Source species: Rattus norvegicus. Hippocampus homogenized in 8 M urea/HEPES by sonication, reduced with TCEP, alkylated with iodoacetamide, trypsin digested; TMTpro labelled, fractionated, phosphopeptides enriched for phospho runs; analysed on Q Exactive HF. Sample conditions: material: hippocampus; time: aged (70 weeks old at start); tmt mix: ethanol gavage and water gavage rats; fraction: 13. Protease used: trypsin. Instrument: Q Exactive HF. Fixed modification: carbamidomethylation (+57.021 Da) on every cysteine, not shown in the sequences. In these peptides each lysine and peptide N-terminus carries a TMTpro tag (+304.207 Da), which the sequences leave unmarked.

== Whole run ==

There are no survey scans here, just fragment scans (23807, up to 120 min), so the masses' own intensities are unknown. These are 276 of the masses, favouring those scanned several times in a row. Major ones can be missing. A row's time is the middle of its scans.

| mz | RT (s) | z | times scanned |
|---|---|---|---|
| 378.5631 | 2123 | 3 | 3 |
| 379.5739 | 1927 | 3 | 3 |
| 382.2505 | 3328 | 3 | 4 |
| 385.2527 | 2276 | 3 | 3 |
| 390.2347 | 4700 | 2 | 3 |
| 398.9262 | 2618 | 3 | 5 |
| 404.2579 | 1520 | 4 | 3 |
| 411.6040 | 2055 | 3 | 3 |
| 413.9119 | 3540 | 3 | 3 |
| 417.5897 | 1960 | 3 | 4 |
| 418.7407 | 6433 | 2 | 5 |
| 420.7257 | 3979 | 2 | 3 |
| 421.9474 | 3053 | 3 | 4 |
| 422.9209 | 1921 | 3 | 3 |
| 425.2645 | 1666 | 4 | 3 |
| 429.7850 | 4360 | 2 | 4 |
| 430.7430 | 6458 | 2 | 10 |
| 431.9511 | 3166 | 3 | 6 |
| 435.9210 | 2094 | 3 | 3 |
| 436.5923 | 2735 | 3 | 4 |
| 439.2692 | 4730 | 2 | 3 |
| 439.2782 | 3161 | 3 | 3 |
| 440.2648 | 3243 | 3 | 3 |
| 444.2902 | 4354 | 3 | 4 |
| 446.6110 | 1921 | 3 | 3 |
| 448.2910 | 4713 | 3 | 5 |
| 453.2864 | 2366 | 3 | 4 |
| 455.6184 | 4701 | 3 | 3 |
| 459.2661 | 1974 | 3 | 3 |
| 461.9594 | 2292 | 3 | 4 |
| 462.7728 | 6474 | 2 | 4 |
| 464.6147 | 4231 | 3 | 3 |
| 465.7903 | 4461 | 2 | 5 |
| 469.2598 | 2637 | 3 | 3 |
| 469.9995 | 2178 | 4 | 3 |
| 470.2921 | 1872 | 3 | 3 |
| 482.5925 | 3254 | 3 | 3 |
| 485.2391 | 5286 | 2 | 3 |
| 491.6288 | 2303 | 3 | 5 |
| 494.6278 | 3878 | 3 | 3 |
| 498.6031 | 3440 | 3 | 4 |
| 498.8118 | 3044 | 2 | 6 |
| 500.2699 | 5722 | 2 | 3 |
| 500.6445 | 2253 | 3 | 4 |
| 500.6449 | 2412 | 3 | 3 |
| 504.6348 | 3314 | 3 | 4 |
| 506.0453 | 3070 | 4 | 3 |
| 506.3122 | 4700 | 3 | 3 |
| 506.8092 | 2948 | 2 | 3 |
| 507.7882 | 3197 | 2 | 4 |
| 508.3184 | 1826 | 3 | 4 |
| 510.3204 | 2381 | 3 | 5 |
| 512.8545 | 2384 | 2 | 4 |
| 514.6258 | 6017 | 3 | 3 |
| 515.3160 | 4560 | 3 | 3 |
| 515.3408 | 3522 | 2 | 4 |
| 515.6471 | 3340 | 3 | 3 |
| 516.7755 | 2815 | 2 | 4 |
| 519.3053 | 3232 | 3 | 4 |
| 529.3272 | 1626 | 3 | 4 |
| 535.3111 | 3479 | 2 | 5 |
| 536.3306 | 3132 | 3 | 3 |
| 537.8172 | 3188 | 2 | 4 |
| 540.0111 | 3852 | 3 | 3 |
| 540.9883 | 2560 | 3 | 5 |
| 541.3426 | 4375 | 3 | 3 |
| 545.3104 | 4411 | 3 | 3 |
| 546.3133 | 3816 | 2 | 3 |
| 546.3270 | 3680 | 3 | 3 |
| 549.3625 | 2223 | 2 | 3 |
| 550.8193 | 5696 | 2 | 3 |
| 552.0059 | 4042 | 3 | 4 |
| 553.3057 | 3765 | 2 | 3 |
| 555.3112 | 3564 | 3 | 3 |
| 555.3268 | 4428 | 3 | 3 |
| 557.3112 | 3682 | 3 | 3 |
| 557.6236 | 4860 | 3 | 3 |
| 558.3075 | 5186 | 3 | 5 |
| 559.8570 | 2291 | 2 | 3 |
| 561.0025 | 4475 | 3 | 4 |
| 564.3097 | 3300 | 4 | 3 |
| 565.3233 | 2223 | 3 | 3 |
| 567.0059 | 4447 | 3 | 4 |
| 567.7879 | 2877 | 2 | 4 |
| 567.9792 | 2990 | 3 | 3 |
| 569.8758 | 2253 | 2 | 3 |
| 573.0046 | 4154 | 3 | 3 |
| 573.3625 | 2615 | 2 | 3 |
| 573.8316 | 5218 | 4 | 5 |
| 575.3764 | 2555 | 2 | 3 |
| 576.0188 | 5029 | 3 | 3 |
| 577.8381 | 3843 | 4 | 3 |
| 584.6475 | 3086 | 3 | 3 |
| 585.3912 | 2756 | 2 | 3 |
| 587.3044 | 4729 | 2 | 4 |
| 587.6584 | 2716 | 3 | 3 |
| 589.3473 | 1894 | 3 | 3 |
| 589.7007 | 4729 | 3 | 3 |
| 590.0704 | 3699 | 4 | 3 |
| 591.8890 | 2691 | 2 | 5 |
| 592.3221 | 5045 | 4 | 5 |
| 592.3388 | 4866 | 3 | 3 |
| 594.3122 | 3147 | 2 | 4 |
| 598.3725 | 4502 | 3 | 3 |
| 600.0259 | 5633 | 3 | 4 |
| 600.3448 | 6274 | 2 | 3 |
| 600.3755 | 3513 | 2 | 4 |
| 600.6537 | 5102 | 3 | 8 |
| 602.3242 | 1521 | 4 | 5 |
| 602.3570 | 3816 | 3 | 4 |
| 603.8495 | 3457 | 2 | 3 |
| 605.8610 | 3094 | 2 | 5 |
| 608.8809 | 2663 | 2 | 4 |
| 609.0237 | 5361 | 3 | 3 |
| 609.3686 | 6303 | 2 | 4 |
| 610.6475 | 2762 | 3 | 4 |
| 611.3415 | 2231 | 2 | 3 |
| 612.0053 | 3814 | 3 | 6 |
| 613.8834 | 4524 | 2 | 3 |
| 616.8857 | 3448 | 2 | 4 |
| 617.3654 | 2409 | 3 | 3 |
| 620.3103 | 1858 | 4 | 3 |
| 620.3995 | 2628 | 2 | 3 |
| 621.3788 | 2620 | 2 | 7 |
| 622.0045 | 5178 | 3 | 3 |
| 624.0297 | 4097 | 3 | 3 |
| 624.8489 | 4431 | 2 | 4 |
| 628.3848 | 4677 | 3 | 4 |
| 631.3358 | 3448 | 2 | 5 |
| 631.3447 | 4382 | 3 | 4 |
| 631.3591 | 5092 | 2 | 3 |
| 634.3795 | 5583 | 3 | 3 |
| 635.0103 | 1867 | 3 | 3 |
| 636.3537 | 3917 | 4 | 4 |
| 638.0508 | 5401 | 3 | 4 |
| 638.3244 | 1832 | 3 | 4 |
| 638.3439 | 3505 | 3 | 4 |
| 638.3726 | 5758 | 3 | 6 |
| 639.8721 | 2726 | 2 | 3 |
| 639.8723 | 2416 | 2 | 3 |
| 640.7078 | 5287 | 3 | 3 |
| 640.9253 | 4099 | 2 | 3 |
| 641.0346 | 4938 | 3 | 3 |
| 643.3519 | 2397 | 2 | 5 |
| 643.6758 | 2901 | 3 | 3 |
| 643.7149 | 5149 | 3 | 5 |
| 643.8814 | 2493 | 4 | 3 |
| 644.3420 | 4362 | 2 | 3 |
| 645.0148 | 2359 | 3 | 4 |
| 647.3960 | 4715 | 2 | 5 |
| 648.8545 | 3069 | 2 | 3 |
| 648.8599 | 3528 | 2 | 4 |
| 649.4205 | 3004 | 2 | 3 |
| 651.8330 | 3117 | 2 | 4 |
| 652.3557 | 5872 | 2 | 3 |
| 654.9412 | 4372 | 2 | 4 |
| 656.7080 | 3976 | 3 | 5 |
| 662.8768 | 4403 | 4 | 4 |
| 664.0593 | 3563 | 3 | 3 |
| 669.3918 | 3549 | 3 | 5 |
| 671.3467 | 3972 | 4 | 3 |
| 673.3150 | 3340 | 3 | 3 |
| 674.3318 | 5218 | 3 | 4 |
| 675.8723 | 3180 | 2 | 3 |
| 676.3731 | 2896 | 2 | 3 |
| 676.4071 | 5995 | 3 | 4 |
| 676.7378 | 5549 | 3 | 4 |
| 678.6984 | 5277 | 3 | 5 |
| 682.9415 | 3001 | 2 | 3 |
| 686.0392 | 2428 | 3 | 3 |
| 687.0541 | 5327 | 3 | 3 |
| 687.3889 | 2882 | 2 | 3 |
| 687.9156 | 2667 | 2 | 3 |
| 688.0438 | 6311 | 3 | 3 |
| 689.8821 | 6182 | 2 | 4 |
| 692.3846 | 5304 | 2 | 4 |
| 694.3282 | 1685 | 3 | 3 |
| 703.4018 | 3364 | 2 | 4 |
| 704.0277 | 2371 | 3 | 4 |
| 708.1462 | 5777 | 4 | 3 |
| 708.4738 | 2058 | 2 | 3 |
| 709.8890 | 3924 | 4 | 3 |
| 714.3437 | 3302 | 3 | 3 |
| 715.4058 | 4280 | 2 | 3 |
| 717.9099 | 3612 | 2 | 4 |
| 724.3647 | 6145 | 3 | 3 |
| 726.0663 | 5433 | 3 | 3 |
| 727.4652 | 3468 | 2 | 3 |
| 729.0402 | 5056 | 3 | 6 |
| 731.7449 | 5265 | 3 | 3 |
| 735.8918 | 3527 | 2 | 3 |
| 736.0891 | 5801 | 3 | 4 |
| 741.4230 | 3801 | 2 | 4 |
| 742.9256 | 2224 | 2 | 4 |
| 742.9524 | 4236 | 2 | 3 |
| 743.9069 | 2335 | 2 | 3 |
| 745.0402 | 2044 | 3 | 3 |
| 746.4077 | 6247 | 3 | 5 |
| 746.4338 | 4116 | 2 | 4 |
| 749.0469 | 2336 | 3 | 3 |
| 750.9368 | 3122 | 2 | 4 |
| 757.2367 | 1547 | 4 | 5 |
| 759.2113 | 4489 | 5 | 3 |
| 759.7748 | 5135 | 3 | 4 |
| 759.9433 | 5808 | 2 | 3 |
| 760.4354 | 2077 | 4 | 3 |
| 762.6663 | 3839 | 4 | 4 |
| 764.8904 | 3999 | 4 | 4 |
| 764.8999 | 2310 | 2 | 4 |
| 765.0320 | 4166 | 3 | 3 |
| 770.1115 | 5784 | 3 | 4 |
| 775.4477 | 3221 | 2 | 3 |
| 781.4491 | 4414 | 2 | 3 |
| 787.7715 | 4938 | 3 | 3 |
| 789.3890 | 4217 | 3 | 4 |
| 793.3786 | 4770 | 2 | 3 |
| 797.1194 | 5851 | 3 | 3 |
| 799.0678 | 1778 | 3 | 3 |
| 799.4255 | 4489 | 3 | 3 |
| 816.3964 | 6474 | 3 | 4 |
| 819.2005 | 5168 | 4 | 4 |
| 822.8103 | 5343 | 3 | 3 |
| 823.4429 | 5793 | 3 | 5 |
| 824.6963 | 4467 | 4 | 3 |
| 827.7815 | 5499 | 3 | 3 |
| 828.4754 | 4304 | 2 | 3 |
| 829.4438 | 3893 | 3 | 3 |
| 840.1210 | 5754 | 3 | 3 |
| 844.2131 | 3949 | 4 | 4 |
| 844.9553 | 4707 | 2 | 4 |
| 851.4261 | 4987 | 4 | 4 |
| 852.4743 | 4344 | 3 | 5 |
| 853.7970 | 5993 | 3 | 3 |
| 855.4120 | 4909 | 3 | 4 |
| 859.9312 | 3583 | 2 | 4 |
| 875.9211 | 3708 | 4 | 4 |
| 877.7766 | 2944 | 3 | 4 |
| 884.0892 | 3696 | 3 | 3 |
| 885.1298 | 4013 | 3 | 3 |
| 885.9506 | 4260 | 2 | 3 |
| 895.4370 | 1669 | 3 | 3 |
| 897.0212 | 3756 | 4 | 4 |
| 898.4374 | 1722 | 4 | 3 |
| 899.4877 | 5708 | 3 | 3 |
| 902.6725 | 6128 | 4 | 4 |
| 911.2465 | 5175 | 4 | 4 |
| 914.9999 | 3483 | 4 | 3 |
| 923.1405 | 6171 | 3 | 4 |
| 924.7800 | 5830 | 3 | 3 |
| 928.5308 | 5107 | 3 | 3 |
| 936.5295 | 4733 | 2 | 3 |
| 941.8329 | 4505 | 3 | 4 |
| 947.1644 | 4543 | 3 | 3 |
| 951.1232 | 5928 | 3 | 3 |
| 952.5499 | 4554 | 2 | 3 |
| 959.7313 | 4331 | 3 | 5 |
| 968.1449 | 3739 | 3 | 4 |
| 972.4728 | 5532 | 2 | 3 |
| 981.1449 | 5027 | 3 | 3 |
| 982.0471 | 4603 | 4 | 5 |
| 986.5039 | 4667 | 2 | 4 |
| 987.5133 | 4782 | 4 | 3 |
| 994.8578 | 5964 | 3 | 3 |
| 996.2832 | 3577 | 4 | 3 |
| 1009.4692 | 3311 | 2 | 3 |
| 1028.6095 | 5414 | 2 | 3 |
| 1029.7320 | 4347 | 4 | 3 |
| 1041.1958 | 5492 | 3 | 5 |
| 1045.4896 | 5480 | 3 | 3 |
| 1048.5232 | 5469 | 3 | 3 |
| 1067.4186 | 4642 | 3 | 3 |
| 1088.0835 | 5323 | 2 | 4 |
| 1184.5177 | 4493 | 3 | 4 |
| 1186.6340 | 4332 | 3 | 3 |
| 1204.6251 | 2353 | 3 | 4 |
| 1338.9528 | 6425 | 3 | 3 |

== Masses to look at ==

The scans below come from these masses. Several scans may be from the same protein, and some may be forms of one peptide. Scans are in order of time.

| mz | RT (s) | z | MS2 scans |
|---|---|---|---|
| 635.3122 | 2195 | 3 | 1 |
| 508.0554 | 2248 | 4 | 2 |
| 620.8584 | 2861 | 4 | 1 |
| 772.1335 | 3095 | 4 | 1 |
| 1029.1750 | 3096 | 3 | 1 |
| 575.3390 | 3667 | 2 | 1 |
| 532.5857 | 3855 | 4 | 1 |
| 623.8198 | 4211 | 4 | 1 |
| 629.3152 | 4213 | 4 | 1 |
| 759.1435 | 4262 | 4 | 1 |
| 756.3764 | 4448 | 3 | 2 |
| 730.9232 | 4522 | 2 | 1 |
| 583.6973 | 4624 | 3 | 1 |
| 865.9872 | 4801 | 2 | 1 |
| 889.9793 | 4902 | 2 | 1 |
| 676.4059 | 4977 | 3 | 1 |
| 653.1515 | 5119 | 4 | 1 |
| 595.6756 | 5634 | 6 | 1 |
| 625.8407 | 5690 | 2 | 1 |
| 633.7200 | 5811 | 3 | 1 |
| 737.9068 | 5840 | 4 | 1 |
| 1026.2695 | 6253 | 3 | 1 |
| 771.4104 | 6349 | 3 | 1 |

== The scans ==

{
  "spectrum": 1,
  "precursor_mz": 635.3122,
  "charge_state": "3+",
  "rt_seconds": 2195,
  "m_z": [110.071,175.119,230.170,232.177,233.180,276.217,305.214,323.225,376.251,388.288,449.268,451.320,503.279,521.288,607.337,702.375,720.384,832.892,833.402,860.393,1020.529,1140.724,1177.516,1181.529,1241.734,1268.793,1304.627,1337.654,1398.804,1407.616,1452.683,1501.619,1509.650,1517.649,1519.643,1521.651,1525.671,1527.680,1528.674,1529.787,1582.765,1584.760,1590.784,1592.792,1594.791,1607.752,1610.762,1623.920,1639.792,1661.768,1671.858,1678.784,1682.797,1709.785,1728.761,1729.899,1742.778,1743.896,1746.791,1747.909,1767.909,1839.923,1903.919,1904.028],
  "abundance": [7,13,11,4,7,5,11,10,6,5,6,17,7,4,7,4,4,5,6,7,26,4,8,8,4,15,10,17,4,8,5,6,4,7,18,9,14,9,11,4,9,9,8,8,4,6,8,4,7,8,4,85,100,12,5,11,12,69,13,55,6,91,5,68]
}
Fragment ions: no ion series assigned
Peptide matches: no confident match

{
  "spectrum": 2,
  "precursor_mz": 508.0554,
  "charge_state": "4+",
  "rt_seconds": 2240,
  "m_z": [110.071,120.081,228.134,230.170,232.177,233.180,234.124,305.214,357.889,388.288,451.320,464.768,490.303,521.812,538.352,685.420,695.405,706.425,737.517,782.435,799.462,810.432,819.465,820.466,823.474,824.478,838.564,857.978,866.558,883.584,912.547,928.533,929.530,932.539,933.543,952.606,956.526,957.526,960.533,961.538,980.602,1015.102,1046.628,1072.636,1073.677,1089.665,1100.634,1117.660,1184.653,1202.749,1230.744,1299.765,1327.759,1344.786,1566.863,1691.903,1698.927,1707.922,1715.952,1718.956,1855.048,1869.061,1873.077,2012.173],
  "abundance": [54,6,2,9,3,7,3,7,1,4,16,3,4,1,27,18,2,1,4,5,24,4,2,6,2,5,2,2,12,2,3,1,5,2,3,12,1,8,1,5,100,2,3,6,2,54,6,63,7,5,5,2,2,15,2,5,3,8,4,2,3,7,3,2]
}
Fragment ions: 110.07 (H immonium), 120.08 (F immonium), 228.13 (internal-LN), 305.21 (cleaved tag), 451.32 (y1), 538.35 (y2), 685.42 (y3), 737.52 (b1), 782.44 (y4-NH3), 799.46 (y4), 838.56 (a2), 866.56 (b2), 912.55 (y5), 952.61 (a3), 980.60 (b3), 1015.10 (precursor^2), 1089.67 (a4), 1100.63 (b4-NH3), 1117.66 (b4), 1202.75 (a5), 1230.74 (b5), 1327.76 (b6-NH3), 1344.79 (b6)
Peptide matches: {"KENHLNFSK": 0.99}
From: Intersectin 2 (Itsn2, A0A8I6A8K6)

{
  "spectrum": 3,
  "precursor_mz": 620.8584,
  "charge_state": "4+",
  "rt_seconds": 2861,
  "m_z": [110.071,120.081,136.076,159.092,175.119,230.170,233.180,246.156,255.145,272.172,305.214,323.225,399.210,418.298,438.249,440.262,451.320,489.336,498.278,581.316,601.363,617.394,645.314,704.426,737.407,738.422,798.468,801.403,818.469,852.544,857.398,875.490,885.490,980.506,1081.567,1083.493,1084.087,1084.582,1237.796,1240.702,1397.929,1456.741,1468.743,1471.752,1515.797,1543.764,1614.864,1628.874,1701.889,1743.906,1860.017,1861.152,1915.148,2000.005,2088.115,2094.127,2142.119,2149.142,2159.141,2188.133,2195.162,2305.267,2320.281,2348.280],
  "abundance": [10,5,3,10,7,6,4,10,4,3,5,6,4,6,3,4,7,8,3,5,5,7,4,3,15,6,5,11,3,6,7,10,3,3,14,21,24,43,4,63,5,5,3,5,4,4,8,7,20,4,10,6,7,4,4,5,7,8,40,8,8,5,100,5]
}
Fragment ions: 136.08 (Y immonium), 175.12 (y1), 255.15 (y2-NH3), 272.17 (y2), 305.21 (cleaved tag), 852.54 (b2), 857.40 (y6), 1083.49 (y8), 1397.93 (b4), 1515.80 (y9), 1628.87 (y10), 1743.91 (y11), 1915.15 (b8)
Peptide matches: {"KDIKPEYQYMPR": 0.90}
From: Cadherin 11 (Cdh11, F1MAH6)

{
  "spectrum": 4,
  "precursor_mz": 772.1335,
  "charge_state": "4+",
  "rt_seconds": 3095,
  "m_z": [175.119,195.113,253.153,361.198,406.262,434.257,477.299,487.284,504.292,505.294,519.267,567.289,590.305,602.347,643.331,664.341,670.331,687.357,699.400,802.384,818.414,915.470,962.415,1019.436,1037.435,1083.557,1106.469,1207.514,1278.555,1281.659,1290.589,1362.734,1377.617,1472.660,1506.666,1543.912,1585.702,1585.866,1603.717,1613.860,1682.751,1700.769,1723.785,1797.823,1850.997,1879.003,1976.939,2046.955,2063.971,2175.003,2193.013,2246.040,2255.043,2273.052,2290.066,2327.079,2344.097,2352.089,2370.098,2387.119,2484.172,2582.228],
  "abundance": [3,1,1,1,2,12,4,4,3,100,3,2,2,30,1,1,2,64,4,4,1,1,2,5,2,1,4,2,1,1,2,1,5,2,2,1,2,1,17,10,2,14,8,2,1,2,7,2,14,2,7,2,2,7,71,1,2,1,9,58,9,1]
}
Fragment ions: 175.12 (y1), 195.11 (internal-PP), 361.20 (y2), 406.26 (a1), 434.26 (b1), 477.30 (a2), 487.28 (b2-H2O), 505.29 (b2), 519.27 (y4), 567.29 (internal-PESPR), 590.31 (y5), 602.35 (b3), 664.34 (internal-PPESPR), 670.33 (y6-NH3), 687.36 (y6), 699.40 (b4), 802.38 (y7), 962.42 (y8), 1019.44 (y9), 1106.47 (y10), 1207.51 (y11), 1278.56 (y12), 1362.73 (b10), 1472.66 (y14), 1585.87 (a13), 1613.86 (b13), 1723.79 (y17), 1851.00 (a16), 1879.00 (b16), 1976.94 (y19), 2046.96 (y20-NH3), 2063.97 (y20), 2175.00 (y21-H2O), 2193.01 (y21), 2273.05 (y22-NH3), 2290.07 (y22), 2370.10 (y23-NH3), 2387.12 (y23), 2484.17 (y24)
Peptide matches: {"EAPPPPESPRPPGPPATSGCDPAGTWR": 0.99}
From: Serine/threonine-protein kinase DCLK2 (Dclk2, Q5MPA9)

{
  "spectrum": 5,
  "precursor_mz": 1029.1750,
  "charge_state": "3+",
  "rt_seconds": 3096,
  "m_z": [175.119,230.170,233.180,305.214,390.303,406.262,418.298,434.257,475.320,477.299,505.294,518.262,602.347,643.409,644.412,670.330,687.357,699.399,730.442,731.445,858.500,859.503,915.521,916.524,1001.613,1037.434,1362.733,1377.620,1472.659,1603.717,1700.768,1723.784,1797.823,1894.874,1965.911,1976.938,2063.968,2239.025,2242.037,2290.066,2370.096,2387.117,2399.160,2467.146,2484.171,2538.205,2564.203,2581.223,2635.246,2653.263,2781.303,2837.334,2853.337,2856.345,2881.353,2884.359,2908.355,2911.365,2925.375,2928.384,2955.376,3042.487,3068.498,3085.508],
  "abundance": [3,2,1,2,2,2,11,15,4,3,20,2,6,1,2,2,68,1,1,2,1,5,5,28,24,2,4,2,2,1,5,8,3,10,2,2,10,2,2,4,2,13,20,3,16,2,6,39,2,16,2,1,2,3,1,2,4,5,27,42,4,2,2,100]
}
The same neutral mass as scan 4, at another charge and at about the same time. Shared peaks include scan 4's y6, y14, y17, y19, y20, y22, y23 and y24.
Fragment ions: 175.12 (y1), 305.21 (cleaved tag), 406.26 (a1), 434.26 (b1), 477.30 (a2), 505.29 (b2), 518.26 (internal-PPPPE), 602.35 (b3), 670.33 (y6-NH3), 687.36 (y6), 699.40 (b4), 1362.73 (b10), 1472.66 (y14), 1723.78 (y17), 1976.94 (y19), 2063.97 (y20), 2290.07 (y22), 2370.10 (y23-NH3), 2387.12 (y23), 2399.16 (b21), 2467.15 (y24-NH3), 2484.17 (y24), 2564.20 (y25-NH3), 2581.22 (y25), 2635.25 (y26-NH3), 3085.51 (precursor)
Peptide matches: {"EAPPPPESPRPPGPPATSGCDPAGTWR": 0.90}
From: Serine/threonine-protein kinase DCLK2 (Dclk2, Q5MPA9)

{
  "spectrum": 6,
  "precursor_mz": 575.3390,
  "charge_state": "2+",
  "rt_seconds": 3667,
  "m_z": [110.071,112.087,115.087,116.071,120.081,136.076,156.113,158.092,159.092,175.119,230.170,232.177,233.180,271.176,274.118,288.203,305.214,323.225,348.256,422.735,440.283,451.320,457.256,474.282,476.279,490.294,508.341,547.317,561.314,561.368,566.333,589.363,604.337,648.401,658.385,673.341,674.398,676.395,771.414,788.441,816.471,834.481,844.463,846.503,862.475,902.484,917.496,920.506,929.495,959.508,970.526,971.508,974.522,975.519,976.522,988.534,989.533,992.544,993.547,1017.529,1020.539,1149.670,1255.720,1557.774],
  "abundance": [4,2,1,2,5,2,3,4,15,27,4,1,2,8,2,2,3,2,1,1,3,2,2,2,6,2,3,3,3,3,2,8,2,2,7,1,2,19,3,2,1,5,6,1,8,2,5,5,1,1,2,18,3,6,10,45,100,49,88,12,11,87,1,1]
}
Fragment ions: 112.09 (R-NH3 immonium), 158.09 (y1-NH3), 159.09 (W immonium), 175.12 (y1), 271.18 (y2-NH3), 288.20 (y2), 305.21 (cleaved tag), 457.26 (y3-NH3), 474.28 (y3), 476.28 (b2), 561.31 (y4), 561.37 (a3), 566.33 (precursor-H2O^2), 589.36 (b3), 648.40 (a4), 658.39 (b4-H2O), 674.40 (y5), 676.40 (b4), 771.41 (y6-NH3), 788.44 (y6), 834.48 (a5), 844.46 (b5-H2O), 862.48 (b5), 1149.67 (precursor)
Peptide matches: {"GNLSWLR": 0.99}
From: Osteoclast-stimulating factor 1 (Ostf1, Q6P686)

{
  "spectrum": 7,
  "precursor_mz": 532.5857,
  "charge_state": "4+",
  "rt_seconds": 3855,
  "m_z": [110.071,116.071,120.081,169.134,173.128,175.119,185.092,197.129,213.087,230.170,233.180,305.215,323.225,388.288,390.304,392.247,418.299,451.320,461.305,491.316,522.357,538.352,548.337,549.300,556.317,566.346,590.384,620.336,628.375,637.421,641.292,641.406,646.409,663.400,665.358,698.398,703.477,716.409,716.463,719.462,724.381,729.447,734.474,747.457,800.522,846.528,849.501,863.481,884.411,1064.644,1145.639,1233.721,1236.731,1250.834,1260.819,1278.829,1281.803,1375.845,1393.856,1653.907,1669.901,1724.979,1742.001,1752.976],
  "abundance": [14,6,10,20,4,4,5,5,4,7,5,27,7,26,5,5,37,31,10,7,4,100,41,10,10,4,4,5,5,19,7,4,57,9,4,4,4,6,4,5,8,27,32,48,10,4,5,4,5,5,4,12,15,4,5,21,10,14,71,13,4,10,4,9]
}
Fragment ions: 169.13 (internal-PV-CO), 185.09 (internal-DP-CO), 197.13 (internal-PV), 213.09 (internal-DP), 305.22 (cleaved tag), 390.30 (a1), 418.30 (b1), 451.32 (y1), 538.35 (y2), 548.34 (internal-KD), 637.42 (y3), 641.41 (y6^2), 646.41 (b3), 716.46 (y4-H2O), 719.46 (a4), 729.45 (b4-H2O), 734.47 (y4), 747.46 (b4), 846.53 (b5), 849.50 (y5), 1250.83 (a6), 1260.82 (b6-H2O), 1278.83 (b6), 1281.80 (y6), 1375.85 (b7-H2O), 1393.86 (b7)
Peptide matches: {"LIDTVKDPVSK": 0.99}
From: Casein kinase II subunit alpha (Csnk2a2, F7FH41)

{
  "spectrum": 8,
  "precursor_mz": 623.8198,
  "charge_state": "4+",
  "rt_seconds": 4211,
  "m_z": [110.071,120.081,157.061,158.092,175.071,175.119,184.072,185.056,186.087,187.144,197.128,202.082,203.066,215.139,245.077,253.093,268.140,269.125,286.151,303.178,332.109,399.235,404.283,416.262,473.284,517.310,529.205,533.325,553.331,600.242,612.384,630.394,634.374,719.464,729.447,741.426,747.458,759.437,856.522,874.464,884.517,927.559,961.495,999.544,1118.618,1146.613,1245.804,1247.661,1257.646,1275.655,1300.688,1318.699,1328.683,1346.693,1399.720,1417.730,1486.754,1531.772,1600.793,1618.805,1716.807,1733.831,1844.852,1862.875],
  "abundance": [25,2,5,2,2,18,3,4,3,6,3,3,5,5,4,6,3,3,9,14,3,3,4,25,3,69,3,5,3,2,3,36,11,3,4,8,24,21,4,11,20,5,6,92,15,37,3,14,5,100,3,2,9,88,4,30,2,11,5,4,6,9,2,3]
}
Fragment ions: 110.07 (H immonium), 120.08 (F immonium), 158.09 (y1-NH3), 175.07 (internal-SD-CO), 175.12 (y1), 184.07 (internal-NS-H2O), 185.06 (internal-SD-H2O), 186.09 (internal-AN), 187.14 (internal-TL-CO), 197.13 (internal-TL-H2O), 202.08 (internal-NS), 203.07 (internal-SD), 215.14 (internal-TL), 245.08 (internal-DE), 253.09 (internal-HD), 286.15 (y2-NH3), 303.18 (y2), 332.11 (internal-SDE), 399.24 (y3-NH3), 404.28 (b1), 416.26 (y3), 517.31 (y4), 529.21 (internal-HDFE), 533.33 (b2), 612.38 (y5-H2O), 630.39 (y5), 634.37 (b3), 719.46 (a4), 729.45 (b4-H2O), 741.43 (y6-H2O), 747.46 (b4), 759.44 (y6), 856.52 (a5), 874.46 (y7), 884.52 (b5), 961.50 (y8), 999.54 (b6), 1118.62 (a7), 1146.61 (b7), 1247.66 (a8), 1257.65 (b8-H2O), 1275.66 (b8), 1318.70 (a9), 1328.68 (b9-H2O), 1346.69 (b9), 1399.72 (b10-H2O), 1417.73 (b10), 1531.77 (b11), 1600.79 (b12-H2O), 1618.81 (b12), 1716.81 (b13-NH3), 1733.83 (b13), 1844.85 (b14-H2O), 1862.88 (b14)
Peptide matches: {"VETLHDFEAANSDELTLQR": 0.99}
From: Amphiphysin (Amph, O08838)

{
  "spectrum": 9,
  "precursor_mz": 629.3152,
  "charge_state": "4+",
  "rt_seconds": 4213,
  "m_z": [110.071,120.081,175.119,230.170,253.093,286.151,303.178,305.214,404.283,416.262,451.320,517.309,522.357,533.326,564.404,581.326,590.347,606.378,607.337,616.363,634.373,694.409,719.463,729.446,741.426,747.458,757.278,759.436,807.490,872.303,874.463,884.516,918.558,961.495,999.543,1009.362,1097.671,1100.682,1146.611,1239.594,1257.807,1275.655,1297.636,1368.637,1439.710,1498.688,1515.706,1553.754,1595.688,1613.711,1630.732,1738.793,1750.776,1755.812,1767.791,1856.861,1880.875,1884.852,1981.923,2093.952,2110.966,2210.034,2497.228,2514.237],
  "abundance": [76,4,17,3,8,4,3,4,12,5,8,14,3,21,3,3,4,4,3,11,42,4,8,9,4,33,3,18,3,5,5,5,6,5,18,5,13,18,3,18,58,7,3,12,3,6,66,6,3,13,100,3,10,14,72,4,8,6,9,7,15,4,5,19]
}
Against scan 8, this peptide measures about 21.98 Da heavier. Shared peaks include scan 8's b7, y1, y2, y3, y4, y6, y7 and y8. Moved by the same mass: scan 8's b8 to 1297.64, b10 to 1439.71, b11 to 1553.75, b13 to 1755.81, b14 to 1884.85.
Fragment ions: 110.07 (H immonium), 120.08 (F immonium), 175.12 (y1), 253.09 (internal-HD), 286.15 (y2-NH3), 303.18 (y2), 305.21 (cleaved tag), 404.28 (b1), 416.26 (y3), 517.31 (y4), 533.33 (b2), 606.38 (a3), 616.36 (b3-H2O), 634.37 (b3), 719.46 (a4), 729.45 (b4-H2O), 741.43 (y6-H2O), 747.46 (b4), 759.44 (y6), 874.46 (y7), 884.52 (b5), 961.50 (y8), 999.54 (b6), 1146.61 (b7), 1297.64 (b8), 1368.64 (y12), 1439.71 (b10), 1498.69 (y13-NH3), 1515.71 (y13), 1553.75 (b11), 1613.71 (y14-NH3), 1630.73 (y14), 1738.79 (b13-NH3), 1750.78 (y15-NH3), 1755.81 (b13), 1767.79 (y15), 1856.86 (a14), 1880.88 (y16), 1884.85 (b14), 1981.92 (y17), 2093.95 (y18-NH3), 2110.97 (y18), 2514.24 (precursor)
Peptide matches: {"VETLHDFEAANSDELTLQR + a sodium ion in place of a proton (+21.982 Da) (site open)": 0.90}
From: Amphiphysin (Amph, O08838)

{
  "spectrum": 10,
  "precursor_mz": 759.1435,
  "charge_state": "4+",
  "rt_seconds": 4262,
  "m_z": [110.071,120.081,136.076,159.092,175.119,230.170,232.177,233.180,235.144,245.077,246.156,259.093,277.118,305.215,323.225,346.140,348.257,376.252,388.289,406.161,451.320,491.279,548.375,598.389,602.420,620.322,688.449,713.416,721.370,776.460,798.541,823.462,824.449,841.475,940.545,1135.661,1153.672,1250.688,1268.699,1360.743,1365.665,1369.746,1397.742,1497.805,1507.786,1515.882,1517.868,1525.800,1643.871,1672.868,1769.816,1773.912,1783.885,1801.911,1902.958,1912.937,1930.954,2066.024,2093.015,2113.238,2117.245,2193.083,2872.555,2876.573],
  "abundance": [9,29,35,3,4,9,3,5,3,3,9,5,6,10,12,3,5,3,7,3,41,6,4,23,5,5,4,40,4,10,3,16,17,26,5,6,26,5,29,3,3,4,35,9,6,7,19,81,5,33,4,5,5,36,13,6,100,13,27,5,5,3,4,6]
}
Fragment ions: 120.08 (F immonium), 136.08 (Y immonium), 245.08 (internal-DE), 259.09 (internal-EE), 277.12 (internal-FE), 305.22 (cleaved tag), 348.26 (a1), 376.25 (b1), 406.16 (internal-FEE), 451.32 (y1), 491.28 (b2), 598.39 (y2), 620.32 (b3), 713.42 (y3), 721.37 (b4), 823.46 (y4-H2O), 824.45 (y4-NH3), 841.48 (y4), 940.55 (y5), 1135.66 (b5-H2O), 1153.67 (b5), 1250.69 (b6-H2O), 1268.70 (b6), 1369.75 (a7), 1397.74 (b7), 1497.81 (a8), 1507.79 (b8-H2O), 1525.80 (b8), 1672.87 (b9), 1773.91 (a10), 1801.91 (b10), 1902.96 (a11), 1912.94 (b11-H2O), 1930.95 (b11), 2193.08 (b13)
Peptide matches: {"ADETKDEQFEEYVQN[Deamidated]FK": 0.99}
From: Amphiphysin (Amph, O08838)

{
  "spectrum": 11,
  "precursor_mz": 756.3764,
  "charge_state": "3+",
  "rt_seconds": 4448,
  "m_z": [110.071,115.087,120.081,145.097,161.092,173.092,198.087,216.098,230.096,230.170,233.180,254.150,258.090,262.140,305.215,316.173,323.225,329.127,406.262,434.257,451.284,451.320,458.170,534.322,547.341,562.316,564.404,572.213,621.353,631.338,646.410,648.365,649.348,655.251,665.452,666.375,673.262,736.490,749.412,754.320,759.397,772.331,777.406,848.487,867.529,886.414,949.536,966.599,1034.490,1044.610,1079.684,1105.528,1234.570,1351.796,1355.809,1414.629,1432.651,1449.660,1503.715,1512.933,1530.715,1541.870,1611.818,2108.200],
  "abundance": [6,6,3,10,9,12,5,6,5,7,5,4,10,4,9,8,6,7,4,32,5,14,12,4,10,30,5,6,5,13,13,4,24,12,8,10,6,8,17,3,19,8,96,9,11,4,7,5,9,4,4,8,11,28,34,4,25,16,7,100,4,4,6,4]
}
Fragment ions: 161.09 (y2), 262.14 (y3), 305.22 (cleaved tag), 329.13 (internal-PCA), 406.26 (a1), 434.26 (b1), 458.17 (internal-PCAE), 534.32 (a2), 562.32 (b2), 572.21 (internal-PCAEN), 621.35 (a3), 631.34 (b3-H2O), 649.35 (b3), 673.26 (internal-PCAENT), 749.41 (a4), 759.40 (b4-H2O), 777.41 (b4), 1034.49 (b6), 1105.53 (b7), 1234.57 (b8), 1449.66 (b10), 1530.72 (b11-H2O)
Peptide matches: {"EQSQPCAENTVLSSGLTAA": 0.99}
From: Casein kinase II subunit alpha (Csnk2a2, F7FH41)

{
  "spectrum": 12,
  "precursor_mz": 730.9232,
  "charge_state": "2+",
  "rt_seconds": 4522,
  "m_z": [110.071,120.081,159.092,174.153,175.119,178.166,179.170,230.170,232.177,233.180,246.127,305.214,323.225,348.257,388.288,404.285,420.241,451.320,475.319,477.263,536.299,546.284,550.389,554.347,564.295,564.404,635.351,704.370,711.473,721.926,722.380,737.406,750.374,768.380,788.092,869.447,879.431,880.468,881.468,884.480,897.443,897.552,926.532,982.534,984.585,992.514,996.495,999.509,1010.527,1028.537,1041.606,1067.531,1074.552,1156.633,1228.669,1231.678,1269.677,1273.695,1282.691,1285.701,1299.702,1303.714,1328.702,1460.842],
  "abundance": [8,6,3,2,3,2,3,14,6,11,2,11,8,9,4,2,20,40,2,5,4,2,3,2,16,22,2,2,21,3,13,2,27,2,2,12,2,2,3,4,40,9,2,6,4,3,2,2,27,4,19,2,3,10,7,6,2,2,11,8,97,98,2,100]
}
Fragment ions: 120.08 (F immonium), 159.09 (W immonium), 305.21 (cleaved tag), 420.24 (b1), 451.32 (y1), 477.26 (b2), 536.30 (a3), 546.28 (b3-H2O), 564.30 (b3), 564.40 (y2), 711.47 (y3), 722.38 (a4), 750.37 (b4), 869.45 (a5), 879.43 (b5-H2O), 897.44 (b5), 897.55 (y4), 982.53 (a6), 984.59 (y5), 992.51 (b6-H2O), 1010.53 (b6), 1041.61 (y6), 1460.84 (precursor)
Peptide matches: {"DGSWFLK": 0.99}
From: Disks large-associated protein 2 (Dlgap2, P97837)

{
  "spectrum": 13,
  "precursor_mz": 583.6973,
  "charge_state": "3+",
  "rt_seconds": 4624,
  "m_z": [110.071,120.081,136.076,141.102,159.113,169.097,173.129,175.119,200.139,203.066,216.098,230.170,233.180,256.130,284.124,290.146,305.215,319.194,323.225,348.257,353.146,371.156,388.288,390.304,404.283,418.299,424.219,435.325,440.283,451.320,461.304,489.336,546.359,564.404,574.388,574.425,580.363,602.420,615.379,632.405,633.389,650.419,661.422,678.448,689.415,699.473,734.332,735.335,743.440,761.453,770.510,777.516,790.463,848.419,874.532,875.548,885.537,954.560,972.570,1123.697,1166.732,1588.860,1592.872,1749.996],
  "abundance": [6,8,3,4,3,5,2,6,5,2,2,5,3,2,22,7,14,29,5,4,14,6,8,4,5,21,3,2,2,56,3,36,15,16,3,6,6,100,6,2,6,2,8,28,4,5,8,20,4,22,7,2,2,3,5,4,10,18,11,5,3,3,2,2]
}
Fragment ions: 141.10 (internal-PA-CO), 169.10 (internal-PA), 203.07 (internal-DS), 284.12 (internal-PAD), 305.22 (cleaved tag), 371.16 (internal-PADS), 390.30 (a1), 418.30 (b1), 451.32 (y1), 489.34 (b2), 564.40 (y2), 574.43 (a3), 602.42 (b3), 661.42 (y3-NH3), 678.45 (y3), 699.47 (b4), 770.51 (b5), 777.52 (y4), 885.54 (b6), 954.56 (b7-H2O), 972.57 (b7)
Peptide matches: {"LALPADSVNIK": 0.99}
From: Cullin-5 (Cul5, Q9JJ31)

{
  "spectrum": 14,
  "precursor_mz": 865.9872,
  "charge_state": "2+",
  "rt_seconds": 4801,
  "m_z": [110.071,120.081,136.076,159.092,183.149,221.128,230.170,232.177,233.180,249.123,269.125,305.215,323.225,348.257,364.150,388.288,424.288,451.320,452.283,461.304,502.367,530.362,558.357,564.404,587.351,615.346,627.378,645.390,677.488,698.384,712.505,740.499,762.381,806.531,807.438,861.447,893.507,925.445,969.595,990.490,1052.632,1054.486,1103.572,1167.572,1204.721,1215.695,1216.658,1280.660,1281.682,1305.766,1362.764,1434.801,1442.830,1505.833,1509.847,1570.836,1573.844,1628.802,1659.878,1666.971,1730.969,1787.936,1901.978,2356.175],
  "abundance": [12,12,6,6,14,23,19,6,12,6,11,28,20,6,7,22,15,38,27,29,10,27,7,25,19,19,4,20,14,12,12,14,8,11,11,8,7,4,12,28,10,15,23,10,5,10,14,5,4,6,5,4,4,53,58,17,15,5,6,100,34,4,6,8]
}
Fragment ions: 120.08 (F immonium), 136.08 (Y immonium), 305.22 (cleaved tag), 424.29 (a1), 451.32 (y1), 452.28 (b1), 564.40 (y2), 587.35 (a2), 615.35 (b2), 677.49 (y3), 698.38 (b3-CH4SO), 762.38 (b3), 806.53 (y4), 861.45 (b4-CH4SO), 925.45 (b4), 969.60 (y5), 990.49 (b5-CH4SO), 1052.63 (y6-CH4SO), 1054.49 (b5), 1103.57 (b6-CH4SO), 1167.57 (b6), 1215.70 (y7-CH4SO), 1216.66 (b7-CH4SO), 1280.66 (b7), 1730.97 (precursor)
Peptide matches: {"FYM[Oxidation]YELLK": 0.90, "FYM[Oxidation]YEILK": 0.10}
From: Casein kinase II subunit alpha (Csnk2a2, F7FH41)

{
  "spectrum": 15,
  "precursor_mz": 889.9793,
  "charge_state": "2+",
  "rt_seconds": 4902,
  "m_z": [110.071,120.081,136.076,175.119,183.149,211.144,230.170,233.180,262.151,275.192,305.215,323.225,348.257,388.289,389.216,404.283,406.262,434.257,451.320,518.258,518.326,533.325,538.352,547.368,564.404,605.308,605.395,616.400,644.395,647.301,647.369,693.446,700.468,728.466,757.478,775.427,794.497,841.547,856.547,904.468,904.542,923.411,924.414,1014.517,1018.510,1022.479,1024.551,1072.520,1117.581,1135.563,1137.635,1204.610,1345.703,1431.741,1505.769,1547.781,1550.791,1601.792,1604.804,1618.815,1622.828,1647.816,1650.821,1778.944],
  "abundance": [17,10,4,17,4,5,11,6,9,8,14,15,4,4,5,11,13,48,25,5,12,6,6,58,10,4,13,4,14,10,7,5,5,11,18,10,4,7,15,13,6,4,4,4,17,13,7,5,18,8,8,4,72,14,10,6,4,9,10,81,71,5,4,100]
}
Fragment ions: 120.08 (F immonium), 175.12 (y1), 305.22 (cleaved tag), 389.22 (y3), 406.26 (a1), 434.26 (b1), 518.26 (y4), 616.40 (a3), 644.40 (b3), 647.30 (y5), 757.48 (b4), 856.55 (b5), 923.41 (y7), 924.41 (y7 M+1), 1022.48 (y8), 1135.56 (y9), 1345.70 (y11), 1505.77 (b10), 1778.94 (precursor)
Peptide matches: {"EPLIVFEEEDVR": 0.99}
From: Cadherin 11 (Cdh11, F1MAH6)

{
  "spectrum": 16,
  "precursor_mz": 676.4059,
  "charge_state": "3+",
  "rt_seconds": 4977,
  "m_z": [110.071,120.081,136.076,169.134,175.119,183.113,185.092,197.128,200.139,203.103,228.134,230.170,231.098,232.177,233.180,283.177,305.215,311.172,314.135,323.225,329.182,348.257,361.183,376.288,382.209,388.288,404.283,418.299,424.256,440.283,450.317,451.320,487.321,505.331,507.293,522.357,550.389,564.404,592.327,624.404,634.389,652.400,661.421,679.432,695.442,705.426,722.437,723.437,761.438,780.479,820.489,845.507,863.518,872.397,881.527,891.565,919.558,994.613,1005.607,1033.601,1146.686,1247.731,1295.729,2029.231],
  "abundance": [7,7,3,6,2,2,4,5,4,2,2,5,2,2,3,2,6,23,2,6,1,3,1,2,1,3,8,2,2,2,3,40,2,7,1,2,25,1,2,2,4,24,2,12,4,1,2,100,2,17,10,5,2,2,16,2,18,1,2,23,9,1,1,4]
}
Fragment ions: 120.08 (F immonium), 169.13 (internal-PV-CO), 185.09 (internal-TT-H2O), 197.13 (internal-PV), 200.14 (internal-NI-CO), 203.10 (internal-TT), 228.13 (internal-NI), 231.10 (internal-TE), 305.22 (cleaved tag), 311.17 (internal-PVN), 329.18 (internal-NIT), 376.29 (a1), 382.21 (internal-APVN), 404.28 (b1), 424.26 (internal-PVNI), 451.32 (y1), 487.32 (b2-H2O), 505.33 (b2), 550.39 (y2), 624.40 (a3), 634.39 (b3-H2O), 652.40 (b3), 661.42 (y3-H2O), 679.43 (y3), 695.44 (a4), 705.43 (b4-H2O), 723.44 (b4), 780.48 (y4), 820.49 (b5), 863.52 (y5-H2O), 881.53 (y5), 891.57 (a6), 919.56 (b6), 994.61 (y6), 1005.61 (a7), 1033.60 (b7), 1146.69 (b8), 1247.73 (b9)
Peptide matches: {"VTFAPVNITTEVK": 0.99}
From: Elongation factor 1-alpha 2 (Eef1a2, P62632)

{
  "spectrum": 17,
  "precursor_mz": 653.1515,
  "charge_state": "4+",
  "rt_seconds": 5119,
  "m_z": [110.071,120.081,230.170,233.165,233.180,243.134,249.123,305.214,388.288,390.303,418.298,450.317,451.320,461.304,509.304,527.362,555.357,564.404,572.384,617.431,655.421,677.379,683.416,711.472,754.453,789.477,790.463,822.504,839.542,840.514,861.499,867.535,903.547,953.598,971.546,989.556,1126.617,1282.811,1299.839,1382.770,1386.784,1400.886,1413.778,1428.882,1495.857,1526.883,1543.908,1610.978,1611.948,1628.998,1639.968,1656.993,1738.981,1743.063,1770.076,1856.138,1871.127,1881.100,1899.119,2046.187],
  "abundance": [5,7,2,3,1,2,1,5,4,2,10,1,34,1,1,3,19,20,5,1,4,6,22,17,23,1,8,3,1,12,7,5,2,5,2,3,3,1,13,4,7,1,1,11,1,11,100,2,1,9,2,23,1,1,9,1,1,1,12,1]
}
Fragment ions: 110.07 (H immonium), 120.08 (F immonium), 243.13 (internal-LE), 305.21 (cleaved tag), 390.30 (a1), 418.30 (b1), 451.32 (y1), 527.36 (a2), 555.36 (b2), 564.40 (y2), 617.43 (internal-ALK), 655.42 (a3), 677.38 (internal-KED), 683.42 (b3), 711.47 (y3), 754.45 (b4), 790.46 (internal-LKED), 822.50 (y4-H2O), 839.54 (a5), 840.51 (y4), 867.54 (b5), 953.60 (y5), 1282.81 (b6-NH3), 1299.84 (b6), 1400.89 (a7), 1428.88 (b7), 1526.88 (b8-NH3), 1543.91 (b8), 1629.00 (a9), 1639.97 (b9-NH3), 1656.99 (b9), 1743.06 (y9), 1770.08 (b10), 1856.14 (y10), 1871.13 (a11), 1881.10 (b11-H2O), 1899.12 (b11), 2046.19 (b12)
Peptide matches: {"IHQALKEDILEFIK": 0.99}
From: Cullin-5 (Cul5, Q9JJ31)

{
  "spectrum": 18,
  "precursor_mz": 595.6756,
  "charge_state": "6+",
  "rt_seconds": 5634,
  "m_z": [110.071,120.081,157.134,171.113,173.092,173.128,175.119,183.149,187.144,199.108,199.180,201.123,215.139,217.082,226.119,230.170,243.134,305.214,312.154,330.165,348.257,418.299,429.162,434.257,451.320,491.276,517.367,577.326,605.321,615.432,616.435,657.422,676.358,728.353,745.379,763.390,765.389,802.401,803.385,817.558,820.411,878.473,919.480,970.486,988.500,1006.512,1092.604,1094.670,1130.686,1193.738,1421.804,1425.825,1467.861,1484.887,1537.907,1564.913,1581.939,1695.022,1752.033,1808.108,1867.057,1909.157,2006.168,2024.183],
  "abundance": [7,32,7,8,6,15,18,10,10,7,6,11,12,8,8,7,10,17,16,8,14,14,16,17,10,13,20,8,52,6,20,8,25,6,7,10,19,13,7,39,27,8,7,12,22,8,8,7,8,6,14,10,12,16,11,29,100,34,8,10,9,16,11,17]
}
Fragment ions: 171.11 (internal-PT-CO), 173.13 (internal-SL-CO), 175.12 (y1), 187.14 (internal-TI-CO), 199.11 (internal-PT), 201.12 (internal-SL), 215.14 (internal-TI), 217.08 (internal-DT), 243.13 (internal-LE), 305.21 (cleaved tag), 312.15 (internal-LDT-H2O), 330.17 (internal-LDT), 434.26 (b1), 491.28 (b2), 577.33 (a3), 605.32 (b3), 676.36 (b4), 745.38 (b5-H2O), 763.39 (b5), 802.40 (b6-H2O), 803.39 (b6-NH3), 817.56 (y4), 820.41 (b6), 919.48 (b7), 988.50 (b8-H2O), 1006.51 (b8), 1130.69 (y7), 1467.86 (y10-NH3), 1484.89 (y10), 1564.91 (y11-NH3), 1581.94 (y11), 1695.02 (y12), 1808.11 (y13), 1909.16 (y14), 2006.17 (y15-H2O), 2024.18 (y15)
Peptide matches: {"EGNASGVSLLEALDTILPPTRPTDKPLR": 0.99}
From: Elongation factor 1-alpha 2 (Eef1a2, P62632)

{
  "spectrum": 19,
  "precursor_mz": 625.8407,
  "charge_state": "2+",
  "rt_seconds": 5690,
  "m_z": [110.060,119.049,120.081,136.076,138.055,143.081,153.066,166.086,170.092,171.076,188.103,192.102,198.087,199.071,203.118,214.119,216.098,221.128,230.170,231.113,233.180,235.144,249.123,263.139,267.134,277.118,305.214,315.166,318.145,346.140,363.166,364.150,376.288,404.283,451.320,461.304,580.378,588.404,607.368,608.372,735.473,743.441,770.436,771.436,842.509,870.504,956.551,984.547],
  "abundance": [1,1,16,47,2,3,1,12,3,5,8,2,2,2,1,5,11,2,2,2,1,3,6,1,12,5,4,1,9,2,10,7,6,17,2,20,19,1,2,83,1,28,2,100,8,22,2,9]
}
Fragment ions: 120.08 (F immonium), 136.08 (Y immonium), 166.09 (y1), 188.10 (internal-NT-CO), 198.09 (internal-NT-H2O), 214.12 (internal-VN), 216.10 (internal-NT), 235.14 (internal-YV-CO), 249.12 (y2-H2O), 263.14 (internal-YV), 267.13 (y2), 305.21 (cleaved tag), 315.17 (internal-VNT), 363.17 (y3-H2O), 364.15 (y3-NH3), 376.29 (a1), 404.28 (b1), 461.30 (b2), 580.38 (a3), 608.37 (b3), 743.44 (a4), 771.44 (b4), 842.51 (a5), 870.50 (b5), 956.55 (a6), 984.55 (b6)
Peptide matches: {"VGFYVNTF": 0.99}
From: Amphiphysin (Amph, O08838) (or a close relative)

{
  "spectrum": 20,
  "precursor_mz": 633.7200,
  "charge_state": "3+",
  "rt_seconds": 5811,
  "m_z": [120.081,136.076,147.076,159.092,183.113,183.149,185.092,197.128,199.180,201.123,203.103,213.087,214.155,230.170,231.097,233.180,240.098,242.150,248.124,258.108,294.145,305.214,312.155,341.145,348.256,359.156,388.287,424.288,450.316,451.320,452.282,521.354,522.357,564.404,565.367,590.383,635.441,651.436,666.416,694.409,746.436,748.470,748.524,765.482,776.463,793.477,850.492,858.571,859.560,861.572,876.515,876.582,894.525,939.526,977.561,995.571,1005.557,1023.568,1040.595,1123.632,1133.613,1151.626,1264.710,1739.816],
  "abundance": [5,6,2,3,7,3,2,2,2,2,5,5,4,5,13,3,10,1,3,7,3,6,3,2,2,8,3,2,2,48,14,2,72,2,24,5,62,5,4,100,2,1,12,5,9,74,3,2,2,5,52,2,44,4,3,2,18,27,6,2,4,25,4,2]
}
Fragment ions: 120.08 (F immonium), 183.11 (internal-VT-H2O), 201.12 (internal-VT), 203.10 (internal-TE-CO), 213.09 (internal-TE-H2O), 214.16 (internal-QI-CO), 231.10 (internal-TE), 240.10 (internal-EQ-H2O), 242.15 (internal-QI), 258.11 (internal-EQ), 305.21 (cleaved tag), 341.15 (internal-TEQ-H2O), 359.16 (internal-TEQ), 424.29 (a1), 451.32 (y1), 452.28 (b1), 522.36 (y2), 565.37 (b2), 635.44 (y3), 666.42 (a3), 694.41 (b3), 748.52 (y4), 765.48 (a4), 793.48 (b4), 859.56 (y5-NH3), 876.52 (b5-H2O), 876.58 (y5), 894.53 (b5), 995.57 (a6), 1005.56 (b6-H2O), 1023.57 (b6), 1123.63 (a7), 1133.61 (b7-H2O), 1151.63 (b7), 1264.71 (b8)
Peptide matches: {"FLEVTEQILAK": 0.99}
From: Vesicle-associated membrane protein 7 (Vamp7, Q9JHW5)

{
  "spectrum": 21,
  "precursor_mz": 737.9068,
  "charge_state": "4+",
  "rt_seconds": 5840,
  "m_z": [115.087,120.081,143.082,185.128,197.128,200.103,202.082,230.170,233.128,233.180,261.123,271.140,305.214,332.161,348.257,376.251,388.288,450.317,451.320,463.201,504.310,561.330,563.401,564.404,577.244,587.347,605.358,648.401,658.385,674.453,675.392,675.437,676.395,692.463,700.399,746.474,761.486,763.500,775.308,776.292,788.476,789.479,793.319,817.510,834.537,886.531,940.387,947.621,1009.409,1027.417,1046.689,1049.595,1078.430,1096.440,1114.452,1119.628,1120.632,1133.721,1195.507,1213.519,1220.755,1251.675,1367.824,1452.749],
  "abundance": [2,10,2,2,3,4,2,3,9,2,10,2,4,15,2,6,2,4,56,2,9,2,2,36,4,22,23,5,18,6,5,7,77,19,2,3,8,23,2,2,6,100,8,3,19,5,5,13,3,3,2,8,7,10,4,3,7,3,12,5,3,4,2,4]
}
Fragment ions: 115.09 (internal-AA-CO), 120.08 (F immonium), 143.08 (internal-AA), 185.13 (internal-AL), 200.10 (internal-AQ), 202.08 (internal-NS), 233.13 (internal-PY-CO), 261.12 (internal-PY), 271.14 (internal-AAQ), 305.21 (cleaved tag), 332.16 (internal-PYA), 348.26 (a1), 376.25 (b1), 451.32 (y1), 463.20 (internal-PYAM), 504.31 (b2), 564.40 (y2), 577.24 (internal-PYAMN), 587.35 (b3-H2O), 605.36 (b3), 648.40 (a4), 658.39 (b4-H2O), 674.45 (y3-H2O), 675.44 (y3-NH3), 676.40 (b4), 692.46 (y3), 746.47 (y4-NH3), 761.49 (a5), 763.50 (y4), 789.48 (b5), 817.51 (y5-NH3), 834.54 (y5), 886.53 (b6), 947.62 (y6), 1046.69 (y7), 1049.60 (b7), 1120.63 (b8), 1133.72 (y8), 1220.76 (y9), 1251.68 (b9), 1367.82 (y10), 1452.75 (b11)
Peptide matches: {"AQTALPYAMNSEFSSVLAAQLK": 0.99}
From: Vesicle-associated membrane protein 7 (Vamp7, Q9JHW5)

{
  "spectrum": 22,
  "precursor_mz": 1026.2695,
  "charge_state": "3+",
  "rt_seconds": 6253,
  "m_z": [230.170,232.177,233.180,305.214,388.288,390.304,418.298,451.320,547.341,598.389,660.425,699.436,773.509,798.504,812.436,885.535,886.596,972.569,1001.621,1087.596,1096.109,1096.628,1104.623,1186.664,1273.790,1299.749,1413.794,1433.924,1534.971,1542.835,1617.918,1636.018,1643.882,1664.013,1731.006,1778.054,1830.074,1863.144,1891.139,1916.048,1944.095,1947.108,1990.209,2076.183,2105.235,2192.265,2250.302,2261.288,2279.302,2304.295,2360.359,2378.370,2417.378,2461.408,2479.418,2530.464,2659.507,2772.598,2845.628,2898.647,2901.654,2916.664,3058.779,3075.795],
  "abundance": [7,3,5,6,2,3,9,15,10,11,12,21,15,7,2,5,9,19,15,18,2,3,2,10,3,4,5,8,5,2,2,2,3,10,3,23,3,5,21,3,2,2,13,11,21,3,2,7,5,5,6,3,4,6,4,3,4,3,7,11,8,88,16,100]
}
Fragment ions: 305.21 (cleaved tag), 390.30 (a1), 418.30 (b1), 451.32 (y1), 547.34 (b2), 598.39 (y2), 660.43 (b3), 699.44 (y3), 773.51 (b4), 798.50 (y4), 885.54 (y5), 886.60 (b5), 972.57 (y6), 1001.62 (b6), 1087.60 (y7), 1096.11 (y14^2), 1096.63 (b14^2), 1186.66 (y8), 1299.75 (y9), 1413.79 (y10), 1433.92 (b7), 1534.97 (b8), 1542.84 (y11), 1636.02 (a9), 1643.88 (y12), 1664.01 (b9), 1778.05 (b10), 1863.14 (a11), 1891.14 (b11), 1990.21 (b12), 2076.18 (y13), 2105.24 (b13), 2192.27 (b14), 2261.29 (b15-H2O), 2279.30 (b15), 2304.30 (y15), 2360.36 (b16-H2O), 2378.37 (b16), 2417.38 (y16), 2461.41 (b17-H2O), 2479.42 (b17), 2530.46 (y17), 2659.51 (y18)
Peptide matches: {"LELLIDKTENLVDSSVTFK": 0.99}
From: Vesicle-associated membrane protein 7 (Vamp7, Q9JHW5)

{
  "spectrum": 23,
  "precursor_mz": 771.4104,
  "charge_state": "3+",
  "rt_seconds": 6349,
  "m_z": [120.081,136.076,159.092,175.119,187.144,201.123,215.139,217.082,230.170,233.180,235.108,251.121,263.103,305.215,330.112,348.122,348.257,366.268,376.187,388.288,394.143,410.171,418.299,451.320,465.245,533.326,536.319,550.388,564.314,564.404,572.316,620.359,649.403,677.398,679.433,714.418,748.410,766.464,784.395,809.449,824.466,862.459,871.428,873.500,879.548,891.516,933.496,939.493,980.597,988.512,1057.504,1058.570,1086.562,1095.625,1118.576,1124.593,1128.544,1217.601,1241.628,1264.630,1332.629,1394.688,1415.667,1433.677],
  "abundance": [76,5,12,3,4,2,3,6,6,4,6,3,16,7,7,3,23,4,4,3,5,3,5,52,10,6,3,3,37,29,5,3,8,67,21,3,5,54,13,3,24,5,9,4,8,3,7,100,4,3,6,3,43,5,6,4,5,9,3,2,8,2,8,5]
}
Fragment ions: 120.08 (F immonium), 187.14 (internal-TL-CO), 201.12 (internal-LS), 215.14 (internal-TL), 217.08 (internal-DT), 235.11 (internal-FD-CO), 263.10 (internal-FD), 305.22 (cleaved tag), 330.11 (internal-MDT-H2O), 348.12 (internal-MDT), 376.19 (internal-IFD), 394.14 (internal-DFM), 410.17 (internal-FDF), 451.32 (y1), 465.25 (b1), 536.32 (a2), 564.31 (b2), 564.40 (y2), 649.40 (a3), 677.40 (b3), 679.43 (y3), 766.46 (y4), 824.47 (b4), 879.55 (y5), 939.49 (b5), 980.60 (y6), 1058.57 (a6), 1086.56 (b6), 1095.63 (y7), 1217.60 (b7), 1332.63 (b8), 1415.67 (b9-H2O), 1433.68 (b9)
Peptide matches: {"CVIFDFMDTLSDLK": 0.99}
From: Serine/threonine-protein phosphatase 2A 56 kDa regulatory subunit (Ppp2r5e, A0ABK0LBC2)

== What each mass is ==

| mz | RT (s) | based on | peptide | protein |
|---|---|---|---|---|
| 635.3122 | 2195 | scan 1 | no label | - |
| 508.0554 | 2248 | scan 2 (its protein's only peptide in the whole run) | KENHLNFSK | Itsn2 (rests on one peptide) |
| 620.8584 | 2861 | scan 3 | KDIKPEYQYMPR | Cdh11 |
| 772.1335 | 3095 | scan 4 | EAPPPPESPRPPGPPATSGCDPAGTWR | Dclk2 |
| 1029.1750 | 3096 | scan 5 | EAPPPPESPRPPGPPATSGCDPAGTWR | Dclk2 |
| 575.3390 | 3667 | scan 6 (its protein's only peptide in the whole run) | GNLSWLR | Ostf1 (rests on one peptide) |
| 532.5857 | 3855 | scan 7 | LIDTVKDPVSK | Csnk2a2 |
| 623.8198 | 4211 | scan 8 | VETLHDFEAANSDELTLQR | Amph |
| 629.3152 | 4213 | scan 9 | VETLHDFEAANSDELTLQR with a sodium ion in place of a proton (+21.982 Da) (unlocalised) | Amph |
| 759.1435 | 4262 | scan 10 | ADETKDEQFEEYVQN[Deamidated]FK | Amph |
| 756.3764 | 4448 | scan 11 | EQSQPCAENTVLSSGLTAA | Csnk2a2 |
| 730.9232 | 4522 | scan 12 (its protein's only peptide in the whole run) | DGSWFLK | Dlgap2 (rests on one peptide) |
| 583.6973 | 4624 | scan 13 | LALPADSVNIK | Cul5 |
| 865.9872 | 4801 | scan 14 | FYM[Oxidation]YELLK | Csnk2a2 |
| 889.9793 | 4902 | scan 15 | EPLIVFEEEDVR | Cdh11 |
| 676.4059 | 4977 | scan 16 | VTFAPVNITTEVK | Eef1a2 |
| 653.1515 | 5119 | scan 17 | IHQALKEDILEFIK | Cul5 |
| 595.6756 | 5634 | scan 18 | EGNASGVSLLEALDTILPPTRPTDKPLR | Eef1a2 |
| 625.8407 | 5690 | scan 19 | VGFYVNTF | Amph (or a close relative) |
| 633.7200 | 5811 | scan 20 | FLEVTEQILAK | Vamp7 |
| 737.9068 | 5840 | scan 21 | AQTALPYAMNSEFSSVLAAQLK | Vamp7 |
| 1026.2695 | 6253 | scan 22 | LELLIDKTENLVDSSVTFK | Vamp7 |
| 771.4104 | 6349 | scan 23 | CVIFDFMDTLSDLK | Ppp2r5e |

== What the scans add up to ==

- Scans 3 and 15: 2 peptides of Cadherin 11 (Cdh11, F1MAH6). These scans cover residues 646-657 and 694-705 of its 796 residues.
- Scans 7, 11 and 14: 3 peptides of Casein kinase II subunit alpha (Csnk2a2, F7FH41). These scans cover residues 210-220, 248-255 and 443-461 of its 462 residues.
- Scans 8, 9, 10 and 19: 3 peptides of Amphiphysin (Amph, O08838). These scans cover residues 31-47, 199-206 and 615-633 of its 683 residues. 1 of the peptides could also come from a close relative.
- Scans 13 and 17: 2 peptides of Cullin-5 (Cul5, Q9JJ31). These scans cover residues 61-74 and 519-529 of its 780 residues.
- Scans 16 and 18: 2 peptides of Elongation factor 1-alpha 2 (Eef1a2, P62632). These scans cover residues 220-247 and 278-290 of its 463 residues.
- Scans 20, 21 and 22: 3 peptides of Vesicle-associated membrane protein 7 (Vamp7, Q9JHW5). These scans cover residues 25-35, 94-115 and 154-172 of its 220 residues.